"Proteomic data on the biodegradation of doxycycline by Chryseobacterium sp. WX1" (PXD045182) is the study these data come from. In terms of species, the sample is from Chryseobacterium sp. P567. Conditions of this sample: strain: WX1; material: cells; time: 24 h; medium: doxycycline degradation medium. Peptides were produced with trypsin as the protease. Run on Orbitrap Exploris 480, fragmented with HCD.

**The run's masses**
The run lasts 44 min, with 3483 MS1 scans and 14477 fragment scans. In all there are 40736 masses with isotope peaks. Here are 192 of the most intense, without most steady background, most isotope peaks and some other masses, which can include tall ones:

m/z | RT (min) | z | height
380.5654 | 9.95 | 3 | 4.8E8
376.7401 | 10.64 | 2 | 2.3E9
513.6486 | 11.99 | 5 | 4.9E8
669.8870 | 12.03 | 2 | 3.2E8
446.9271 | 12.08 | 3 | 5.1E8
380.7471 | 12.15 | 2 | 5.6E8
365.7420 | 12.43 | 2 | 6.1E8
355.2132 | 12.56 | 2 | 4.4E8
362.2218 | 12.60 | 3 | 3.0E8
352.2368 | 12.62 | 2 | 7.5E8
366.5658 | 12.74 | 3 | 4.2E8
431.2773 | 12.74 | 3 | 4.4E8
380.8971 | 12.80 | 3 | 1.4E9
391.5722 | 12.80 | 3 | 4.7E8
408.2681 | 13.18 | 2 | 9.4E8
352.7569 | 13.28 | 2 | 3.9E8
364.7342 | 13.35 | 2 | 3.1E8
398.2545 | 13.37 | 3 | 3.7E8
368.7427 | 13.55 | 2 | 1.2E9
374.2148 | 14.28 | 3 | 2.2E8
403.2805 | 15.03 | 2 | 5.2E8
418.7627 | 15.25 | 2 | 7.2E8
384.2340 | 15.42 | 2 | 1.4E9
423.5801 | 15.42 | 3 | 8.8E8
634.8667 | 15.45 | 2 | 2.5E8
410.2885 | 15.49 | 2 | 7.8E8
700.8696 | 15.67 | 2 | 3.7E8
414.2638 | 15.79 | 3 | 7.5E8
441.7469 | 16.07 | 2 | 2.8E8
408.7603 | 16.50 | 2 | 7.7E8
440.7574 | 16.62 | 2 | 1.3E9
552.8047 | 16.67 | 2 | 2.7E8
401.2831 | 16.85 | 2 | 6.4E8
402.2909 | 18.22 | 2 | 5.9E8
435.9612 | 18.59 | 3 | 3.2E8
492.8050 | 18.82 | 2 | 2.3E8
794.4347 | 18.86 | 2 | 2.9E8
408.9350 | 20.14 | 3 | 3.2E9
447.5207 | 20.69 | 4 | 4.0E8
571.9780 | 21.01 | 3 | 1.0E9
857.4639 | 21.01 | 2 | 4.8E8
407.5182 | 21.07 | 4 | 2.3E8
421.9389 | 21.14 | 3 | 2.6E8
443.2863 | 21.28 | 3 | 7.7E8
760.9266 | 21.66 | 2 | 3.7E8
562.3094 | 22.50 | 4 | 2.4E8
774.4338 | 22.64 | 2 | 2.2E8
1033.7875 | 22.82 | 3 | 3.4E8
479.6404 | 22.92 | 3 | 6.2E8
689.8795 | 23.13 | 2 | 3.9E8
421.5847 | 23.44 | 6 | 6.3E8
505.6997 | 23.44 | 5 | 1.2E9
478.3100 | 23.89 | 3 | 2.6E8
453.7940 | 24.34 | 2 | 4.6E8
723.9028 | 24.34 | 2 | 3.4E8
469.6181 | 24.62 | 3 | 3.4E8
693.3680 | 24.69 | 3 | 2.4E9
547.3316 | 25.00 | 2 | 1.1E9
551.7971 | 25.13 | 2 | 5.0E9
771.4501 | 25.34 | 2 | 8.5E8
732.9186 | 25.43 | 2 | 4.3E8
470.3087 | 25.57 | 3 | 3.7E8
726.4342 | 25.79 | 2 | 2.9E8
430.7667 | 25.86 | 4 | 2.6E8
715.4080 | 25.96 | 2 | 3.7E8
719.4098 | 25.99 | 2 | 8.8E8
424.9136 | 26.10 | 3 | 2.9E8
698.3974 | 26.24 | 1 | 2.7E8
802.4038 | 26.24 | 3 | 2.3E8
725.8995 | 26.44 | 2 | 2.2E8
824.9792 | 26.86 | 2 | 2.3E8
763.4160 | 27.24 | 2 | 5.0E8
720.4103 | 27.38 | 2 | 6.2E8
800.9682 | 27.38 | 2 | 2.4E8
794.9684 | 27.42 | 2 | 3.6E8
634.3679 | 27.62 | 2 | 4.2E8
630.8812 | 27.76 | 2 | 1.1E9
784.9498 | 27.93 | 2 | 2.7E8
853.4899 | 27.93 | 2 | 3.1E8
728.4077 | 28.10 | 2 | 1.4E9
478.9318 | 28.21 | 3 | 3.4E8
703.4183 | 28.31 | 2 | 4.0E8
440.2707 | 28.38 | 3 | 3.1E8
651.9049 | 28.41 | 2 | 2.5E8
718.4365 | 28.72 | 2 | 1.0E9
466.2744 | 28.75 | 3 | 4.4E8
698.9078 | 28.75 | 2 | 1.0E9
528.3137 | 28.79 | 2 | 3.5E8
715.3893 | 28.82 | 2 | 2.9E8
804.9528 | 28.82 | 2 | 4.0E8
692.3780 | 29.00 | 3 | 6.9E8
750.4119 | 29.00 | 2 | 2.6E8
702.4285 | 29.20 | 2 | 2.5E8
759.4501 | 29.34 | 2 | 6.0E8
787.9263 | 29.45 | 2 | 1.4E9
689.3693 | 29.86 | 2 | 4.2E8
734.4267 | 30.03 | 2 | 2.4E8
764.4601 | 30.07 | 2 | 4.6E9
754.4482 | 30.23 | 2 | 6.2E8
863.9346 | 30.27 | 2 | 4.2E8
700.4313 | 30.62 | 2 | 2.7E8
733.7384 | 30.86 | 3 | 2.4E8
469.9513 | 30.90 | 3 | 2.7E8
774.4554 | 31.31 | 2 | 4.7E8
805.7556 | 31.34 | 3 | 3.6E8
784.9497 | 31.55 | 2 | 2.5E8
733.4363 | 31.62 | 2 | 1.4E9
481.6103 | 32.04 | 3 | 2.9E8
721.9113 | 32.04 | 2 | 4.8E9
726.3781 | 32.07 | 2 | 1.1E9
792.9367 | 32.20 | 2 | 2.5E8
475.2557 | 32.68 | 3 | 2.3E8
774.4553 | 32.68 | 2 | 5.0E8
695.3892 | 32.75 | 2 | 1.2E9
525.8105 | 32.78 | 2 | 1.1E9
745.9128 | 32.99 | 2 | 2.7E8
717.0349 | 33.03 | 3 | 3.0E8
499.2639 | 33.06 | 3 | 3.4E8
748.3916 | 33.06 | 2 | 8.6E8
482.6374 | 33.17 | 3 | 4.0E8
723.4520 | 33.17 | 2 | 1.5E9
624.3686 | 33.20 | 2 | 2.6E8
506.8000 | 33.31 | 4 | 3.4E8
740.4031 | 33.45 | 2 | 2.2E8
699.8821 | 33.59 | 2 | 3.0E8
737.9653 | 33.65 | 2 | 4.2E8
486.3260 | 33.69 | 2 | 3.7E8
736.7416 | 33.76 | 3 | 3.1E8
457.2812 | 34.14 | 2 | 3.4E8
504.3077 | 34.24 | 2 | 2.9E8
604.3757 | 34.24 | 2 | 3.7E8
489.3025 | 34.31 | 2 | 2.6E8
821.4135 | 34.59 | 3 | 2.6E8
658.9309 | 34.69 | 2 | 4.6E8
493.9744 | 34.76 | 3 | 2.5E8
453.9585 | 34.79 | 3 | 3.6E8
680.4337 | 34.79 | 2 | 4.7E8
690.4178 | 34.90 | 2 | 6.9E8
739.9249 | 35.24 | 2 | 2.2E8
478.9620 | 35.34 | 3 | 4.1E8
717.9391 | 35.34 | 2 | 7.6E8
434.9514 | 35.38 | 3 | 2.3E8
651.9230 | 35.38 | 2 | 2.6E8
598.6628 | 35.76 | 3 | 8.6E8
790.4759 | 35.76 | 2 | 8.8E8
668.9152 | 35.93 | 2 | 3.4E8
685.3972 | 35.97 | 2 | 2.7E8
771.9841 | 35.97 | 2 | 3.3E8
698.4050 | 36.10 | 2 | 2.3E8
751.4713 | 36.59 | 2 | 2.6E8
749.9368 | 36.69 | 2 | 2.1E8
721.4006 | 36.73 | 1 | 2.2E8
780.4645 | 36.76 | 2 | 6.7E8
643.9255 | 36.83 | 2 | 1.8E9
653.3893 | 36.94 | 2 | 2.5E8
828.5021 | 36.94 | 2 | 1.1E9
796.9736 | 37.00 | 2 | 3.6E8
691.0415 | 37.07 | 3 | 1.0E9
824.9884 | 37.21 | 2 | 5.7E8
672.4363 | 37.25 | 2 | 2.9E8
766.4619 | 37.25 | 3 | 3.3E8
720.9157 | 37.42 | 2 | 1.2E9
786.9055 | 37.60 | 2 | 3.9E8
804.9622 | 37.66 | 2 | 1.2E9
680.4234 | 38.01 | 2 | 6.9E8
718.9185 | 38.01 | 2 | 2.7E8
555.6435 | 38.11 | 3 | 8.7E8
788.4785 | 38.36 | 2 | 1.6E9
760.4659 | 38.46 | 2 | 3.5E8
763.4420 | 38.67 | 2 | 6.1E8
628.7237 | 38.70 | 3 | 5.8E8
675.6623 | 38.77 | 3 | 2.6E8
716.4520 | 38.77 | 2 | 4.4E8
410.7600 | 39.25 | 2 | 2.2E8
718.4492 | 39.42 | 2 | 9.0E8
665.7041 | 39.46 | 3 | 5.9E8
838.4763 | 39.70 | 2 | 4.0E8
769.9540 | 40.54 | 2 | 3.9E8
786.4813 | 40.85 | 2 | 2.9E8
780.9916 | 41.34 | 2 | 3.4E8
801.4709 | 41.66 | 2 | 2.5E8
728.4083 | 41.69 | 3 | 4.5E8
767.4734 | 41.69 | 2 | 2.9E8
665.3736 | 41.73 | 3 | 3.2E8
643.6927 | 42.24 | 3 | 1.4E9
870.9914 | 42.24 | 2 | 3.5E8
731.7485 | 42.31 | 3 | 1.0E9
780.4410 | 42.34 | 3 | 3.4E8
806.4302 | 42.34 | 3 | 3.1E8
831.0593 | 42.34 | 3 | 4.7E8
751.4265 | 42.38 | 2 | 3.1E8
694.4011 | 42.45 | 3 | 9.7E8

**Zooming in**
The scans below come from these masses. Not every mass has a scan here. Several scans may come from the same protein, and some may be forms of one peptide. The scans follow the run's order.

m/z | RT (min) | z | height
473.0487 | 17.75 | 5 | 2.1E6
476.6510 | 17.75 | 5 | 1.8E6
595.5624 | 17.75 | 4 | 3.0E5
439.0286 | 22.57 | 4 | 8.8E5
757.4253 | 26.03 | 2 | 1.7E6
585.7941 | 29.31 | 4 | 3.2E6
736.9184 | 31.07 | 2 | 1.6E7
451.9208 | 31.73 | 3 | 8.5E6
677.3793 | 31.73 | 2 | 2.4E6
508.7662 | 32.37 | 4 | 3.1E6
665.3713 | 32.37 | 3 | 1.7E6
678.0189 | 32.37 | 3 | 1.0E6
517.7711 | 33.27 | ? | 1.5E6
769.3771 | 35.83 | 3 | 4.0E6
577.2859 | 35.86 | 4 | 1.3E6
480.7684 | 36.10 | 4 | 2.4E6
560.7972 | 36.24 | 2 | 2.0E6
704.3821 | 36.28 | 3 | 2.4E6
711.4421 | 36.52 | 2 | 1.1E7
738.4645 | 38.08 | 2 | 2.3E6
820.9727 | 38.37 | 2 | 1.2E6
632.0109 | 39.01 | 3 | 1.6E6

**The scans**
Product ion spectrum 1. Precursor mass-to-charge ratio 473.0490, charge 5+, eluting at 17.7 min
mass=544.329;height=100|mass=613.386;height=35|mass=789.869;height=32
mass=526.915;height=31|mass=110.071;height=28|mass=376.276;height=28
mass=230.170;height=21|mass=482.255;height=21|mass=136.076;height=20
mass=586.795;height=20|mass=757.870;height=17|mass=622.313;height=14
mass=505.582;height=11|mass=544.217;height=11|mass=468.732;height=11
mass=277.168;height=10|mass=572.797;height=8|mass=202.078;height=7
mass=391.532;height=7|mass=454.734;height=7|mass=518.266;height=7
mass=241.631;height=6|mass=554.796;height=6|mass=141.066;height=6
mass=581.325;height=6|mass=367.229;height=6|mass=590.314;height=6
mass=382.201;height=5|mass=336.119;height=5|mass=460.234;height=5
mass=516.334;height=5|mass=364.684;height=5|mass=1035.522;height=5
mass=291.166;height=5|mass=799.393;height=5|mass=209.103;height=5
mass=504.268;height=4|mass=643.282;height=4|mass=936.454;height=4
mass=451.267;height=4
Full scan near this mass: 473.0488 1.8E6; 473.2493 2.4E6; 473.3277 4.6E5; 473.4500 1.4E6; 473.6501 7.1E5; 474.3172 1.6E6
Candidates: {"[TMT6plex]-HDVM[Oxidation]AHVHAYGDVAPS[Dehydrated]AK[TMT6plex]": 0.85, "another sequence or form": 0.15}
Source protein: Adenylosuccinate lyase (EU348_03110, A0A411DIM8, Chryseobacterium indologenes)
Peak annotations:
376.276	y1
516.334	y3
613.386	y4
367.229	b1
482.255	b2
241.631	b2++
581.325	b3
291.166	b3++
364.684	b4++
799.393	b5
936.454	b6
468.732	b6++
1035.522	b7
518.266	b7++
586.795	b8++
391.532	b8+++
622.313	b9++
789.869	b12++
526.915	b12+++
141.066	internal-S[Dehydrated]A
209.103	internal-AH
336.119	internal-YGD
110.071	H immonium
136.076	Y immonium
230.170	cleaved tag

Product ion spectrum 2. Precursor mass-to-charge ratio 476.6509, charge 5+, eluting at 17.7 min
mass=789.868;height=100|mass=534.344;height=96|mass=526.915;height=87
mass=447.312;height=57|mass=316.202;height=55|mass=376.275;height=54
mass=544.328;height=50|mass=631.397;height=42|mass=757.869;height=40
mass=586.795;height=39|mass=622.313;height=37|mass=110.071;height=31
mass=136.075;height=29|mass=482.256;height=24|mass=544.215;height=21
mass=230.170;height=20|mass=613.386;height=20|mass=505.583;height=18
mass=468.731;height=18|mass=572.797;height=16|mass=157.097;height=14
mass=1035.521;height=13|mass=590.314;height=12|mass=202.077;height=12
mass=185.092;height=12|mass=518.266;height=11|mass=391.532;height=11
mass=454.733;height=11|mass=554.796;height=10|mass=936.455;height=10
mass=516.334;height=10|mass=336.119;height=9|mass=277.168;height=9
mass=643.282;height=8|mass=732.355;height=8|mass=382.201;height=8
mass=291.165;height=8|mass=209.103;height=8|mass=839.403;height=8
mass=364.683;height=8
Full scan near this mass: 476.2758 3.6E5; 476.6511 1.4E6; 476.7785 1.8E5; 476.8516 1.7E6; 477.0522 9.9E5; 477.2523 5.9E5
Relative to scan 1, the neutral mass is about 18.01 Da heavier. The peaks in common include that scan's b7, b7++, b8++, b8+++, b9++, b12++, b12+++ and y1. Moved by the same mass: that scan's y3 to 534.344, y4 to 631.397.
Candidates: {"[TMT6plex]-HDVM[Oxidation]AHVHAYGDVAPSAK[TMT6plex]": 0.99}
Source protein: Adenylosuccinate lyase (EU348_03110, A0A411DIM8, Chryseobacterium indologenes)
Peak annotations:
376.275	y1
447.312	y2
534.344	y3
631.397	y4
316.202	y4++
482.256	b2
291.165	b3++
364.683	b4++
936.455	b6
468.731	b6++
1035.521	b7
518.266	b7++
586.795	b8++
391.532	b8+++
622.313	b9++
732.355	b11++
789.868	b12++
526.915	b12+++
839.403	b13++
516.334	y3-H2O
613.386	y4-H2O
157.097	internal-PS-CO
185.092	internal-PS
209.103	internal-AH
336.119	internal-YGD
110.071	H immonium
136.075	Y immonium
230.170	cleaved tag

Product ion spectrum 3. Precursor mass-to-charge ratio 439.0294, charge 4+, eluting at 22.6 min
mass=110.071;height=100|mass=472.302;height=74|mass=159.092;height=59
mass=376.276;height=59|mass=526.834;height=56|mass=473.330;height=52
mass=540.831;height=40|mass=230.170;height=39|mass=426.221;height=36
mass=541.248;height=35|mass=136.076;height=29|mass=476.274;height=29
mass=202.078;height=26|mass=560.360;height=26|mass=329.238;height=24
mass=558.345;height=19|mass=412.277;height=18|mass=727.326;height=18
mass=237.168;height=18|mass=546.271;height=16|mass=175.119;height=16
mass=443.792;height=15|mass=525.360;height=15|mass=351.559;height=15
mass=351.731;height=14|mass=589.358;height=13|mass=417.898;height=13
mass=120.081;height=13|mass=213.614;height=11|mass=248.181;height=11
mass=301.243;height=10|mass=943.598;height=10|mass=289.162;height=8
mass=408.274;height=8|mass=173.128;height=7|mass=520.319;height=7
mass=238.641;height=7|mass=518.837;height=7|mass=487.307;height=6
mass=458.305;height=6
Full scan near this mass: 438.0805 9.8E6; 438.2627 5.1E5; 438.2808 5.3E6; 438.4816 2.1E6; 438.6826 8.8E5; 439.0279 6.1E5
Candidates: {"[TMT6plex]-K[TMT6plex]DLAGHISPK[TMT6plex]": 0.99}
Source protein: Methylmalonyl-CoA mutase (EU348_02570, A0A411DI95, Chryseobacterium indologenes)
Peak annotations:
376.276	y1
473.330	y2
237.168	y2++
560.360	y3
351.731	b2++
408.274	b3++
443.792	b4++
943.598	b5
472.302	b5++
540.831	b6++
110.071	H immonium
230.170	cleaved tag

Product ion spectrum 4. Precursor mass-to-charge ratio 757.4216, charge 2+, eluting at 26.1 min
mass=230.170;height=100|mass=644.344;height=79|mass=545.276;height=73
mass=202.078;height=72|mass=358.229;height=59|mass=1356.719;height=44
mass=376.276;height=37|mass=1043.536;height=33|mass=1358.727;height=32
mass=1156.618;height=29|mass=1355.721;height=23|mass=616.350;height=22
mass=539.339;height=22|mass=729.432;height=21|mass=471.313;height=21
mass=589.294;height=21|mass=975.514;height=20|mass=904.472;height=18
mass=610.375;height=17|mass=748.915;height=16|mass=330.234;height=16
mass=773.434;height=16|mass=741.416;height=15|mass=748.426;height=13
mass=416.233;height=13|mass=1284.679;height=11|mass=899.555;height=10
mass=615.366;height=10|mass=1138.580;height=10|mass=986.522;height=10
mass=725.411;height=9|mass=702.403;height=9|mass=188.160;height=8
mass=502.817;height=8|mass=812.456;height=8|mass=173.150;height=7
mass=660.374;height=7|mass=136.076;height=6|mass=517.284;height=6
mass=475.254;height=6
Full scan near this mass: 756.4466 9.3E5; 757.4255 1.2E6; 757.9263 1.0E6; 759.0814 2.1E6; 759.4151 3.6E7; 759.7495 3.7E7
Candidates: {"[TMT6plex]-QIGSSAMAYK[TMT6plex]": 0.90}
Source protein: Adenylosuccinate lyase (EU348_03110, A0A411DIM8, Chryseobacterium indologenes)
Peak annotations:
376.276	y1
539.339	y2
610.375	y3
741.416	y4
812.456	y5
986.522	y7
1043.536	y8
1156.618	y9
358.229	b1
471.313	b2
615.366	b4
702.403	b5
773.434	b6
904.472	b7
975.514	b8
1138.580	b9
330.234	a1
748.426	precursor-H2O++
748.915	precursor-NH3++
136.076	Y immonium
230.170	cleaved tag

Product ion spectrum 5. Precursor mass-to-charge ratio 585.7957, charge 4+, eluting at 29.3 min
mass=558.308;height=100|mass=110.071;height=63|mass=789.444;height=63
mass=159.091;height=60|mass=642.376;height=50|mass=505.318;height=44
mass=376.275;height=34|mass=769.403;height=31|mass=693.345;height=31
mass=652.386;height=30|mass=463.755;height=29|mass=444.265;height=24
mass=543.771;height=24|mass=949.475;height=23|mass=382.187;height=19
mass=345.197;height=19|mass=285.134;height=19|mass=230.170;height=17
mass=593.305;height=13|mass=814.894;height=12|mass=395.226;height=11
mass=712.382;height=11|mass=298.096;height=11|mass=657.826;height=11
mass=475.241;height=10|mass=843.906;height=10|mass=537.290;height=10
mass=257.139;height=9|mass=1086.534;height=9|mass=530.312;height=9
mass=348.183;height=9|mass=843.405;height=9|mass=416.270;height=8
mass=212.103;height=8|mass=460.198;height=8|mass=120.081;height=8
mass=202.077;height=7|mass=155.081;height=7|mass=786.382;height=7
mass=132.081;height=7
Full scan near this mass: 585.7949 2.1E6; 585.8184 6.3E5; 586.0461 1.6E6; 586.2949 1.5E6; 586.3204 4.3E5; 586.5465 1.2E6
Candidates: {"[TMT6plex]-DVNPGGWAEVHC[Carbamidomethyl]HFEK[TMT6plex]": 0.99}
Source protein: Efflux RND transporter periplasmic adaptor subunit (EG352_07700, A0AAD0YUR8, Chryseobacterium indologenes)
Peak annotations:
376.275	y1
505.318	y2
652.386	y3
789.444	y4
395.226	y4++
949.475	y5
475.241	y5++
1086.534	y6
543.771	y6++
593.305	y7++
657.826	y8++
693.345	y9++
786.382	y10++
814.894	y11++
843.405	y12++
345.197	b1
444.265	b2
558.308	b3
712.382	b5
769.403	b6
416.270	a2
530.312	a3
155.081	internal-PG
212.103	internal-NP
257.139	internal-HF-CO
285.134	internal-HF
298.096	internal-HC[Carbamidomethyl]
110.071	H immonium
120.081	F immonium
159.091	W immonium
230.170	cleaved tag
843.906	y12++ M+1

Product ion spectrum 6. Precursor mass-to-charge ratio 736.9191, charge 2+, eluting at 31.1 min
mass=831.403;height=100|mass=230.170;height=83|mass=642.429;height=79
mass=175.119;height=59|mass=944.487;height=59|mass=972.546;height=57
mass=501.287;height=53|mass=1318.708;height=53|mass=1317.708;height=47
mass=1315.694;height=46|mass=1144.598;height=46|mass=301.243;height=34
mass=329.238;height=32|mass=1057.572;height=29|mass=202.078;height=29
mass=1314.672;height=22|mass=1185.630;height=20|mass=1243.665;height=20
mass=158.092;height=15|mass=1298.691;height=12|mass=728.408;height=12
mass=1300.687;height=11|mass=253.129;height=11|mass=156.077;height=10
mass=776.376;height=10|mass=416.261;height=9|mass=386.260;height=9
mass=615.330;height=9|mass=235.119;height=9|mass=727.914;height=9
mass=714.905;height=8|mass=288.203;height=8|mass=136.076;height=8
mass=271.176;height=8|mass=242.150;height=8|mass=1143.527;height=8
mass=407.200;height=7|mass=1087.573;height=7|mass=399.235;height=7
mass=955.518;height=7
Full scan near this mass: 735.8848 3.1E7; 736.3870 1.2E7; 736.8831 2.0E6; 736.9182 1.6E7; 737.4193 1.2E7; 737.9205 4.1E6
Candidates: {"[TMT6plex]-VGDNTDLIQIR": 0.99}
Source protein: Adenylosuccinate lyase (EU348_03110, A0A411DIM8, Chryseobacterium indologenes)
Peak annotations:
175.119	y1
288.203	y2
416.261	y3
642.429	y5
972.546	y8
1087.573	y9
1144.598	y10
329.238	b1
386.260	b2
501.287	b3
615.330	b4
831.403	b6
944.487	b7
1057.572	b8
1185.630	b9
158.092	y1-NH3
271.176	y2-NH3
399.235	y3-NH3
955.518	y8-NH3
301.243	a1
727.914	precursor-H2O++
728.408	precursor-NH3++
242.150	internal-IQ
230.170	cleaved tag

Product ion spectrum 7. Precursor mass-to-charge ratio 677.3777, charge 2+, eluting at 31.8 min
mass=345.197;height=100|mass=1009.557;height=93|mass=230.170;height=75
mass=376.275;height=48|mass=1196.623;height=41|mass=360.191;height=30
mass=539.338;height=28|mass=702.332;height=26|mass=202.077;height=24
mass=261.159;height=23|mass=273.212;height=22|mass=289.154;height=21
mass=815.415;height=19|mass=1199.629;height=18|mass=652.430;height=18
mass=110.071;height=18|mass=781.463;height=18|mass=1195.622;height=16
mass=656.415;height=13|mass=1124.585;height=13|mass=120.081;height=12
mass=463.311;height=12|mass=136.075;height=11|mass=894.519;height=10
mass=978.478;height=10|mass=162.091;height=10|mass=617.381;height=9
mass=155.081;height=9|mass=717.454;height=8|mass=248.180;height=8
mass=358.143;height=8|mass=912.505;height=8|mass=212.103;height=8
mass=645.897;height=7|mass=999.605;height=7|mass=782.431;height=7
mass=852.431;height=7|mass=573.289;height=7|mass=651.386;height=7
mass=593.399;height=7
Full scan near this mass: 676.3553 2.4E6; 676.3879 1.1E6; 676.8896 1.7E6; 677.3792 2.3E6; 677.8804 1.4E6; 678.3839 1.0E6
Candidates: {"[TMT6plex]-DPMELYK[TMT6plex]": 0.99}
Source protein: oligopeptidase A (EU348_05325, A0A411DJW3, Chryseobacterium indologenes)
Peak annotations:
376.275	y1
539.338	y2
781.463	y4
912.505	y5
1009.557	y6
345.197	b1
573.289	b3
702.332	b4
815.415	b5
978.478	b6
358.143	internal-PME
136.075	Y immonium
230.170	cleaved tag

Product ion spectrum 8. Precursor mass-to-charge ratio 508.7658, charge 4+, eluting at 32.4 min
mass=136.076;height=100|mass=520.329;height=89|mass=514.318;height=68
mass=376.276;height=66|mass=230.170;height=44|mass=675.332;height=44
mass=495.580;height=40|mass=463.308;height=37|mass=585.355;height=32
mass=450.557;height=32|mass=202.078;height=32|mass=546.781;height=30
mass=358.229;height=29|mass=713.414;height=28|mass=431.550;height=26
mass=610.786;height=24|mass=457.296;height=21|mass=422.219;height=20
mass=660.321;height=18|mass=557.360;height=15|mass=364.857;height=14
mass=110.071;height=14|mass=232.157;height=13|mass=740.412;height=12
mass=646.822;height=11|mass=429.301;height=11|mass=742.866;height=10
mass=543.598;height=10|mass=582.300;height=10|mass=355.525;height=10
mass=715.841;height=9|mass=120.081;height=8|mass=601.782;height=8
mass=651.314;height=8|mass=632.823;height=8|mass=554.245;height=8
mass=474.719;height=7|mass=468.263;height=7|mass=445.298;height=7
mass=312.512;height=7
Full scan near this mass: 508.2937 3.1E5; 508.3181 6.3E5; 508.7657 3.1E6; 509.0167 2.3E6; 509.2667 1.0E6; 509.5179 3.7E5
Candidates: {"[TMT6plex]-AGVGAQVLEAEGYGSK[TMT6plex] plus a calcium ion in place of two protons (+37.947 Da), site not determined": 0.90}
Source protein: a variant or close relative of DUF937 domain-containing protein (EG352_21835, A0AAD1DWT8, Chryseobacterium indologenes)
Peak annotations:
376.276	y1
463.308	y2
232.157	y2++
520.329	y3
740.412	y5
554.245	y8++
610.786	y9++
660.321	y10++
358.229	b2
457.296	b3
514.318	b4
585.355	b5
713.414	b6
445.298	y2-H2O
601.782	y9-H2O++
651.314	y10-H2O++
715.841	y11-NH3++
429.301	a3
557.360	a5
136.076	Y immonium
230.170	cleaved tag

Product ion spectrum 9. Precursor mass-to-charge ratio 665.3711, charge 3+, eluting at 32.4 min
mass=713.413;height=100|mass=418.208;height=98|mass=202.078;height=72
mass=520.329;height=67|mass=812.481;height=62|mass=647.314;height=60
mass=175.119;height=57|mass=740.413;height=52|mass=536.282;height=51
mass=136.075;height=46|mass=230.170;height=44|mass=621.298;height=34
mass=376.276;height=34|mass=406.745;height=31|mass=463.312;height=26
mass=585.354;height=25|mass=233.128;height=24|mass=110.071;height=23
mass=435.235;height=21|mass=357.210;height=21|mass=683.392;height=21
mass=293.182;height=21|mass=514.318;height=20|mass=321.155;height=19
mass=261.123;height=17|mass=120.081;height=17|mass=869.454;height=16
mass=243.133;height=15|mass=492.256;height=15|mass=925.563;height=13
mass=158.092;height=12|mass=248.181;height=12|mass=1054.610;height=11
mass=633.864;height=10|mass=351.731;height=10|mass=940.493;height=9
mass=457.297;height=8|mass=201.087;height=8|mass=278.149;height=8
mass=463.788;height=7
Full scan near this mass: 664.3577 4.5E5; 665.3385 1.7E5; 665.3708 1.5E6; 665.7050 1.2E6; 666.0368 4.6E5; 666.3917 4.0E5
Compared with scan 8, the neutral mass is about 37.94 Da lighter. Recurring here: scan 8's b3, b4, b5, b6, y1, y2, y3 and y5.
Candidates: {"[TMT6plex]-AGVGAQVLEAEGYGSK[TMT6plex]": 0.99}
Source protein: a variant or close relative of DUF937 domain-containing protein (EG352_21835, A0AAD1DWT8, Chryseobacterium indologenes)
Peak annotations:
376.276	y1
463.312	y2
520.329	y3
683.392	y4
740.413	y5
869.454	y6
435.235	y6++
940.493	y7
457.297	b3
514.318	b4
585.354	b5
713.413	b6
812.481	b7
925.563	b8
1054.610	b9
201.087	internal-EA
243.133	internal-LE
136.075	Y immonium
230.170	cleaved tag

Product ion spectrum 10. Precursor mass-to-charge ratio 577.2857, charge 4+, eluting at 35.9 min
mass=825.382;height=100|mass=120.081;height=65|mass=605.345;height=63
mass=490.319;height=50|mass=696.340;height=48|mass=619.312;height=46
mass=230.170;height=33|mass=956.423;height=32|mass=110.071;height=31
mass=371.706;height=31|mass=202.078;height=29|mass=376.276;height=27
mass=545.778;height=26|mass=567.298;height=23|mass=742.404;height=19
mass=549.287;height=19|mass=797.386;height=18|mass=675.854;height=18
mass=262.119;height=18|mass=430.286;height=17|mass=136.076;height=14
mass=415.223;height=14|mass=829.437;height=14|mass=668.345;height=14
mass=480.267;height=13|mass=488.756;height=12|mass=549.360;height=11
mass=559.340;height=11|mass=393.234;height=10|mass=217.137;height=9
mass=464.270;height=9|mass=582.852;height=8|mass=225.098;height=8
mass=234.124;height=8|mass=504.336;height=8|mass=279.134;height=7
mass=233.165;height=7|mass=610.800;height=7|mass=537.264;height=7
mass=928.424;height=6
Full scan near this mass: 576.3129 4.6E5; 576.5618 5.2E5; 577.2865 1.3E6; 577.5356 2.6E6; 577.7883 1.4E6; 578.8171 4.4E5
Candidates: {"[TMT6plex]-YSSEEMLFNFSHN[Deamidated]NK[TMT6plex]": 0.99}
Source protein: Adenylosuccinate lyase (EU348_03110, A0A411DIM8, Chryseobacterium indologenes)
Peak annotations:
376.276	y1
490.319	y2
605.345	y3
742.404	y4
371.706	y4++
829.437	y5
415.223	y5++
488.756	y6++
545.778	y7++
619.312	y8++
675.854	y9++
393.234	b1
480.267	b2
567.298	b3
696.340	b4
825.382	b5
956.423	b6
537.264	y7-NH3++
610.800	y8-NH3++
797.386	y11-NH3++
549.287	b3-H2O
668.345	a4
928.424	a6
225.098	internal-SH
234.124	internal-FN-CO
262.119	internal-FN
110.071	H immonium
120.081	F immonium
136.076	Y immonium
230.170	cleaved tag

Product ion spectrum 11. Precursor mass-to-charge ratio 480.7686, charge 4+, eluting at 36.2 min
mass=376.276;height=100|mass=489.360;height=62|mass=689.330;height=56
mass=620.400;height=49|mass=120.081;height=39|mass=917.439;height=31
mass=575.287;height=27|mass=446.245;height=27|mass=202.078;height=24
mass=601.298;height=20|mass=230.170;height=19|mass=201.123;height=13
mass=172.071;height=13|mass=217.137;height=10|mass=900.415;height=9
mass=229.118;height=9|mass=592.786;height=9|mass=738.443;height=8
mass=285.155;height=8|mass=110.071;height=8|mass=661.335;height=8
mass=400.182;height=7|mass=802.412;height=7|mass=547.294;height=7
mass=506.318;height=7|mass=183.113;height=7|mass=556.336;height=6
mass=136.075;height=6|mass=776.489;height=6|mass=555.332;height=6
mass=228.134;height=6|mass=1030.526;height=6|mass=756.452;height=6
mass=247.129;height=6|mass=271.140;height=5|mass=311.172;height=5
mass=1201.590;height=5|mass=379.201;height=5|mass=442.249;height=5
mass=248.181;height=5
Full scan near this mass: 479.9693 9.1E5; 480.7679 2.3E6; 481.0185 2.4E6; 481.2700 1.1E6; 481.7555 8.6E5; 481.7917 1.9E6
Candidates: {"[TMT6plex]-TDENIDLNGVMLK[TMT6plex]": 0.99}
Source protein: DUF937 domain-containing protein (EG352_21835, A0AAD1DWT8, Chryseobacterium indologenes)
Peak annotations:
376.276	y1
489.360	y2
620.400	y3
776.489	y5
446.245	b2
575.287	b3
689.330	b4
802.412	b5
917.439	b6
1030.526	b7
1201.590	b9
900.415	b6-NH3
547.294	a3
661.335	a4
172.071	internal-NG
201.123	internal-ID-CO
228.134	internal-NI
229.118	internal-ID
271.140	internal-NGV
285.155	internal-LNG
400.182	internal-DLNG
230.170	cleaved tag

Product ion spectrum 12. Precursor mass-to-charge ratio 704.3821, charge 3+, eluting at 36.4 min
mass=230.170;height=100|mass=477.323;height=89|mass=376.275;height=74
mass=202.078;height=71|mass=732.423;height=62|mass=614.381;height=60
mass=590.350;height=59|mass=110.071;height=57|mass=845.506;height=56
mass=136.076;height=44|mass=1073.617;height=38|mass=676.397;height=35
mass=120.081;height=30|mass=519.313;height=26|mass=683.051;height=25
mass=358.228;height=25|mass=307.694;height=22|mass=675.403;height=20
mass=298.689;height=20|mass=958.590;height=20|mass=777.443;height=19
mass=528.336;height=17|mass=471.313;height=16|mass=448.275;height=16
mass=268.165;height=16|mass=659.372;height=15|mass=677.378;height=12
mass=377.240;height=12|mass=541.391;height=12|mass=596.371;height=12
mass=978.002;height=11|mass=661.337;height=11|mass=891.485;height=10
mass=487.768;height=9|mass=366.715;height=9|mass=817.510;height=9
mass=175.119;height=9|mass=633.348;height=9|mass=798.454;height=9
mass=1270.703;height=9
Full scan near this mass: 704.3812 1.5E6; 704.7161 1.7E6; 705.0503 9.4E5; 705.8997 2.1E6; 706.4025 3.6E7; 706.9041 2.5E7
Candidates: {"[TMT6plex]-QLGFGLLDM[Oxidation]NYHTK[TMT6plex]": 0.99}
Source protein: oligopeptidase A (EU348_05325, A0A411DJW3, Chryseobacterium indologenes)
Peak annotations:
376.275	y1
477.323	y2
614.381	y3
307.694	y3++
777.443	y4
891.485	y5
358.228	b1
471.313	b2
528.336	b3
675.403	b4
732.423	b5
845.506	b6
958.590	b7
1073.617	b8
596.371	y3-H2O
298.689	y3-H2O++
1270.703	b10-CH4SO
817.510	a6
683.051	precursor-CH4SO+++
110.071	H immonium
120.081	F immonium
136.076	Y immonium
230.170	cleaved tag

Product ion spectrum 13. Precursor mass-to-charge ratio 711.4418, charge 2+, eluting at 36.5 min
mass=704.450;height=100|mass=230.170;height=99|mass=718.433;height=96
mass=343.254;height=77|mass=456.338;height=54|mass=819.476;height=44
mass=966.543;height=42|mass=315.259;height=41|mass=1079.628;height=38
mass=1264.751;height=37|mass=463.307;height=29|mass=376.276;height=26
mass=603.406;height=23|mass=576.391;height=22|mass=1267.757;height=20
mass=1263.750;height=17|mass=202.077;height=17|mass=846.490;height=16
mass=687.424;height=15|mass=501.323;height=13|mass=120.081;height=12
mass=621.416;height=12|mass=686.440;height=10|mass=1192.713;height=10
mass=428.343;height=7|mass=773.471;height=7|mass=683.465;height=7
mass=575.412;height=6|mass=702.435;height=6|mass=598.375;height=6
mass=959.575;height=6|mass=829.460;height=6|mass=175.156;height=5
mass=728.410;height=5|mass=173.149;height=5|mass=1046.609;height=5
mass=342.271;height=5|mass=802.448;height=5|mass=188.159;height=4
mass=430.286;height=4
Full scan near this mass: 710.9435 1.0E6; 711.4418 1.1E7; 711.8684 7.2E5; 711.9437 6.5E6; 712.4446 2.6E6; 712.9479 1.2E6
Candidates: {"[TMT6plex]-IIFN[Deamidated]QLSK[TMT6plex]": 0.99}
Source protein: Methylmalonyl-CoA mutase (EU348_02570, A0A411DI95, Chryseobacterium indologenes)
Peak annotations:
376.276	y1
463.307	y2
576.391	y3
704.450	y4
819.476	y5
966.543	y6
1079.628	y7
343.254	b1
456.338	b2
603.406	b3
718.433	b4
846.490	b5
959.575	b6
1046.609	b7
686.440	y4-H2O
687.424	y4-NH3
802.448	y5-NH3
829.460	b5-NH3
315.259	a1
428.343	a2
575.412	a3
702.435	precursor-H2O++
120.081	F immonium
230.170	cleaved tag

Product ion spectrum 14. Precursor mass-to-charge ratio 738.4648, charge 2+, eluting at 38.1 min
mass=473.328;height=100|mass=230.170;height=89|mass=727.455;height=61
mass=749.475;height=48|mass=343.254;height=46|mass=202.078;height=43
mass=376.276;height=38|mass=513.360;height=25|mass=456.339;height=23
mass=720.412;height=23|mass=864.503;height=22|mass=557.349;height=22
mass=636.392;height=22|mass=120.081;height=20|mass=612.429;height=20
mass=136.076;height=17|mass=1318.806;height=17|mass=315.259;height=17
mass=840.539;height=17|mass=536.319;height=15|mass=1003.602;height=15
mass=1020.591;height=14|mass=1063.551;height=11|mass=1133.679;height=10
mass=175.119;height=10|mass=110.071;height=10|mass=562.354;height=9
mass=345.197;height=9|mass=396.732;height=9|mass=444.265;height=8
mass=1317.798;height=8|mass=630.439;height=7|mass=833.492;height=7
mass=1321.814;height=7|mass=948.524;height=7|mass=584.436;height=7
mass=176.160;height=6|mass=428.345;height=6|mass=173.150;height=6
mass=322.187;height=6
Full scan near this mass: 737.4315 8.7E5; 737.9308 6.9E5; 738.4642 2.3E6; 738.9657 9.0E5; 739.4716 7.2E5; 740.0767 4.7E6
Candidates: {"[TMT6plex]-LIGVN[Deamidated]LYPK[TMT6plex]": 0.99}
Source protein: Methylmalonyl-CoA mutase (EU348_02570, A0A411DI95, Chryseobacterium indologenes)
Peak annotations:
376.276	y1
473.328	y2
636.392	y3
749.475	y4
864.503	y5
1020.591	y7
1133.679	y8
343.254	b1
456.339	b2
513.360	b3
612.429	b4
727.455	b5
840.539	b6
1003.602	b7
315.259	a1
428.345	a2
584.436	a4
136.076	Y immonium
230.170	cleaved tag

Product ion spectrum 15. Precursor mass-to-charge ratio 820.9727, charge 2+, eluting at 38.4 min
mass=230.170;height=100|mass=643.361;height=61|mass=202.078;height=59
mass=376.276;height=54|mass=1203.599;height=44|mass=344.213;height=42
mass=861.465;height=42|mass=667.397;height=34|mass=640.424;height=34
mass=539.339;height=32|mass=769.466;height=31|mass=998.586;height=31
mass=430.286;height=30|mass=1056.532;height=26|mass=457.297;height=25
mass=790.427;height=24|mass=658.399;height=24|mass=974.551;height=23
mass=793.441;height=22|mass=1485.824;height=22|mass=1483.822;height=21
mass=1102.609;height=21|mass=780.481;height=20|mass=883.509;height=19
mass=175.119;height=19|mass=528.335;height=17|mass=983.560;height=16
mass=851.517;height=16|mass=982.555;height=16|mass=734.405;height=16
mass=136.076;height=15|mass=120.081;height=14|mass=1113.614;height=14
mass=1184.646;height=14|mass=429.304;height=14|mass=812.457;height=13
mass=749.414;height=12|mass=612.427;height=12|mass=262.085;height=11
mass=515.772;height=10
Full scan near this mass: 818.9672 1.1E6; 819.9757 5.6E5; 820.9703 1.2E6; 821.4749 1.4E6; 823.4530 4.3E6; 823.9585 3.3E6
Candidates: {"[TMT6plex]-NLADFAIQYK[TMT6plex]": 0.99}
Source protein: Adenylosuccinate lyase (EU348_03110, A0A411DIM8, Chryseobacterium indologenes)
Peak annotations:
376.276	y1
539.339	y2
667.397	y3
780.481	y4
851.517	y5
998.586	y6
1113.614	y7
1184.646	y8
344.213	b1
457.297	b2
528.335	b3
643.361	b4
790.427	b5
861.465	b6
974.551	b7
1102.609	b8
429.304	a2
812.457	precursor-NH3++
120.081	F immonium
136.076	Y immonium
230.170	cleaved tag

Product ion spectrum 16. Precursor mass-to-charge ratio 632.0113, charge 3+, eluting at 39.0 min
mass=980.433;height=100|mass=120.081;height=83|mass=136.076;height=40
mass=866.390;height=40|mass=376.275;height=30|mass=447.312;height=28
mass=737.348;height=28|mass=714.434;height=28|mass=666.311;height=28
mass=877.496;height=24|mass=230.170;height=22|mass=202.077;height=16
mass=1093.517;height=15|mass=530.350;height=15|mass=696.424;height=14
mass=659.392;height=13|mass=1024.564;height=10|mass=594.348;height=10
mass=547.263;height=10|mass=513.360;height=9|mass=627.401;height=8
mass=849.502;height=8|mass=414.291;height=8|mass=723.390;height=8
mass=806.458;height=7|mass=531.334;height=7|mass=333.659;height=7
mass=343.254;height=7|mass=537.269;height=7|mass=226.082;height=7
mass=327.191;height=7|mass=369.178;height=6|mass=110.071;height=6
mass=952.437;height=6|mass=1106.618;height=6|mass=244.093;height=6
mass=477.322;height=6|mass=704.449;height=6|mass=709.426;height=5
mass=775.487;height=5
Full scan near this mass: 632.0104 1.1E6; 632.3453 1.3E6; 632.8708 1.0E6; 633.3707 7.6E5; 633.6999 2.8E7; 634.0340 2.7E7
Candidates: {"[TMT6plex]-IAVGGSYFFEM[Oxidation]AK[TMT6plex]": 0.99}
Source protein: Methylmalonyl-CoA mutase (EU348_02570, A0A411DI95, Chryseobacterium indologenes)
Peak annotations:
376.275	y1
447.312	y2
594.348	y3
723.390	y4
343.254	b1
414.291	b2
513.360	b3
627.401	b5
714.434	b6
877.496	b7
1024.564	b8
530.350	y3-CH4SO
659.392	y4-CH4SO
806.458	y5-CH4SO
696.424	b6-H2O
849.502	a7
120.081	F immonium
136.076	Y immonium
230.170	cleaved tag

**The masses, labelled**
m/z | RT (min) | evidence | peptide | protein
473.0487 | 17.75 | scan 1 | [TMT6plex]-HDVM[Oxidation]AHVHAYGDVAPS[Dehydrated]AK[TMT6plex] | Adenylosuccinate lyase (A0A411DIM8)
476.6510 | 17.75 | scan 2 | [TMT6plex]-HDVM[Oxidation]AHVHAYGDVAPSAK[TMT6plex] | Adenylosuccinate lyase (A0A411DIM8)
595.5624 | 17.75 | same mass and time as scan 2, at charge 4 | [TMT6plex]-HDVM[Oxidation]AHVHAYGDVAPSAK[TMT6plex] | Adenylosuccinate lyase (A0A411DIM8)
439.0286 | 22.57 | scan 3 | [TMT6plex]-K[TMT6plex]DLAGHISPK[TMT6plex] | Methylmalonyl-CoA mutase (A0A411DI95)
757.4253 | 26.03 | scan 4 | [TMT6plex]-QIGSSAMAYK[TMT6plex] | Adenylosuccinate lyase (A0A411DIM8)
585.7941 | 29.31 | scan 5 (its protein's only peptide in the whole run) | [TMT6plex]-DVNPGGWAEVHC[Carbamidomethyl]HFEK[TMT6plex] | Efflux RND transporter periplasmic adaptor subunit (A0AAD0YUR8) (rests on one peptide)
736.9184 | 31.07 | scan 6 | [TMT6plex]-VGDNTDLIQIR | Adenylosuccinate lyase (A0A411DIM8)
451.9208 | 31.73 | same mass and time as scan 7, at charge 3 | [TMT6plex]-DPMELYK[TMT6plex] | oligopeptidase A (A0A411DJW3)
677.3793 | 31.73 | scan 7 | [TMT6plex]-DPMELYK[TMT6plex] | oligopeptidase A (A0A411DJW3)
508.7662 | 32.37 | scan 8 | [TMT6plex]-AGVGAQVLEAEGYGSK[TMT6plex] with a calcium ion in place of two protons (+37.947 Da); the site is not settled | a variant or close relative of DUF937 domain-containing protein (A0AAD1DWT8)
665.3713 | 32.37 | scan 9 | [TMT6plex]-AGVGAQVLEAEGYGSK[TMT6plex] | a variant or close relative of DUF937 domain-containing protein (A0AAD1DWT8)
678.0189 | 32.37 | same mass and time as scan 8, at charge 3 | [TMT6plex]-AGVGAQVLEAEGYGSK[TMT6plex] and a calcium ion in place of two protons (+37.947 Da), position not fixed by the fragments | a variant or close relative of DUF937 domain-containing protein (A0AAD1DWT8)
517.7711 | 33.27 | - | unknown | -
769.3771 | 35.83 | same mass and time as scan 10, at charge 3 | [TMT6plex]-YSSEEMLFNFSHN[Deamidated]NK[TMT6plex] | Adenylosuccinate lyase (A0A411DIM8)
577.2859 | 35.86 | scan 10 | [TMT6plex]-YSSEEMLFNFSHN[Deamidated]NK[TMT6plex] | Adenylosuccinate lyase (A0A411DIM8)
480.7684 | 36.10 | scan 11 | [TMT6plex]-TDENIDLNGVMLK[TMT6plex] | DUF937 domain-containing protein (A0AAD1DWT8)
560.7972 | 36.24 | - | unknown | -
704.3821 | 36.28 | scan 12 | [TMT6plex]-QLGFGLLDM[Oxidation]NYHTK[TMT6plex] | oligopeptidase A (A0A411DJW3)
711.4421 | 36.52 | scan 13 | [TMT6plex]-IIFN[Deamidated]QLSK[TMT6plex] | Methylmalonyl-CoA mutase (A0A411DI95)
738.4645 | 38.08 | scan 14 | [TMT6plex]-LIGVN[Deamidated]LYPK[TMT6plex] | Methylmalonyl-CoA mutase (A0A411DI95)
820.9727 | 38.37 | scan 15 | [TMT6plex]-NLADFAIQYK[TMT6plex] | Adenylosuccinate lyase (A0A411DIM8)
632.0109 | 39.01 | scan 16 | [TMT6plex]-IAVGGSYFFEM[Oxidation]AK[TMT6plex] | Methylmalonyl-CoA mutase (A0A411DI95)

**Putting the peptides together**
- Scans 1, 2, 4, 6, 10 and 15: 5 peptides of Adenylosuccinate lyase (EU348_03110, A0A411DIM8, Chryseobacterium indologenes). These scans cover residues 12-26, 77-94, 106-116, 132-141 and 277-286 of its 475 residues.
- Scans 3, 13, 14 and 16: 4 peptides of Methylmalonyl-CoA mutase (EU348_02570, A0A411DI95, Chryseobacterium indologenes). These scans cover residues 94-103, 183-195, 201-208 and 353-361 of its 387 residues.
- Scans 7 and 12: 2 peptides of oligopeptidase A (EU348_05325, A0A411DJW3, Chryseobacterium indologenes). These scans cover residues 546-559 and 648-654 of its 672 residues.
- Scans 8, 9 and 11: 2 peptides of DUF937 domain-containing protein (EG352_21835, A0AAD1DWT8, Chryseobacterium indologenes) or of its close relatives.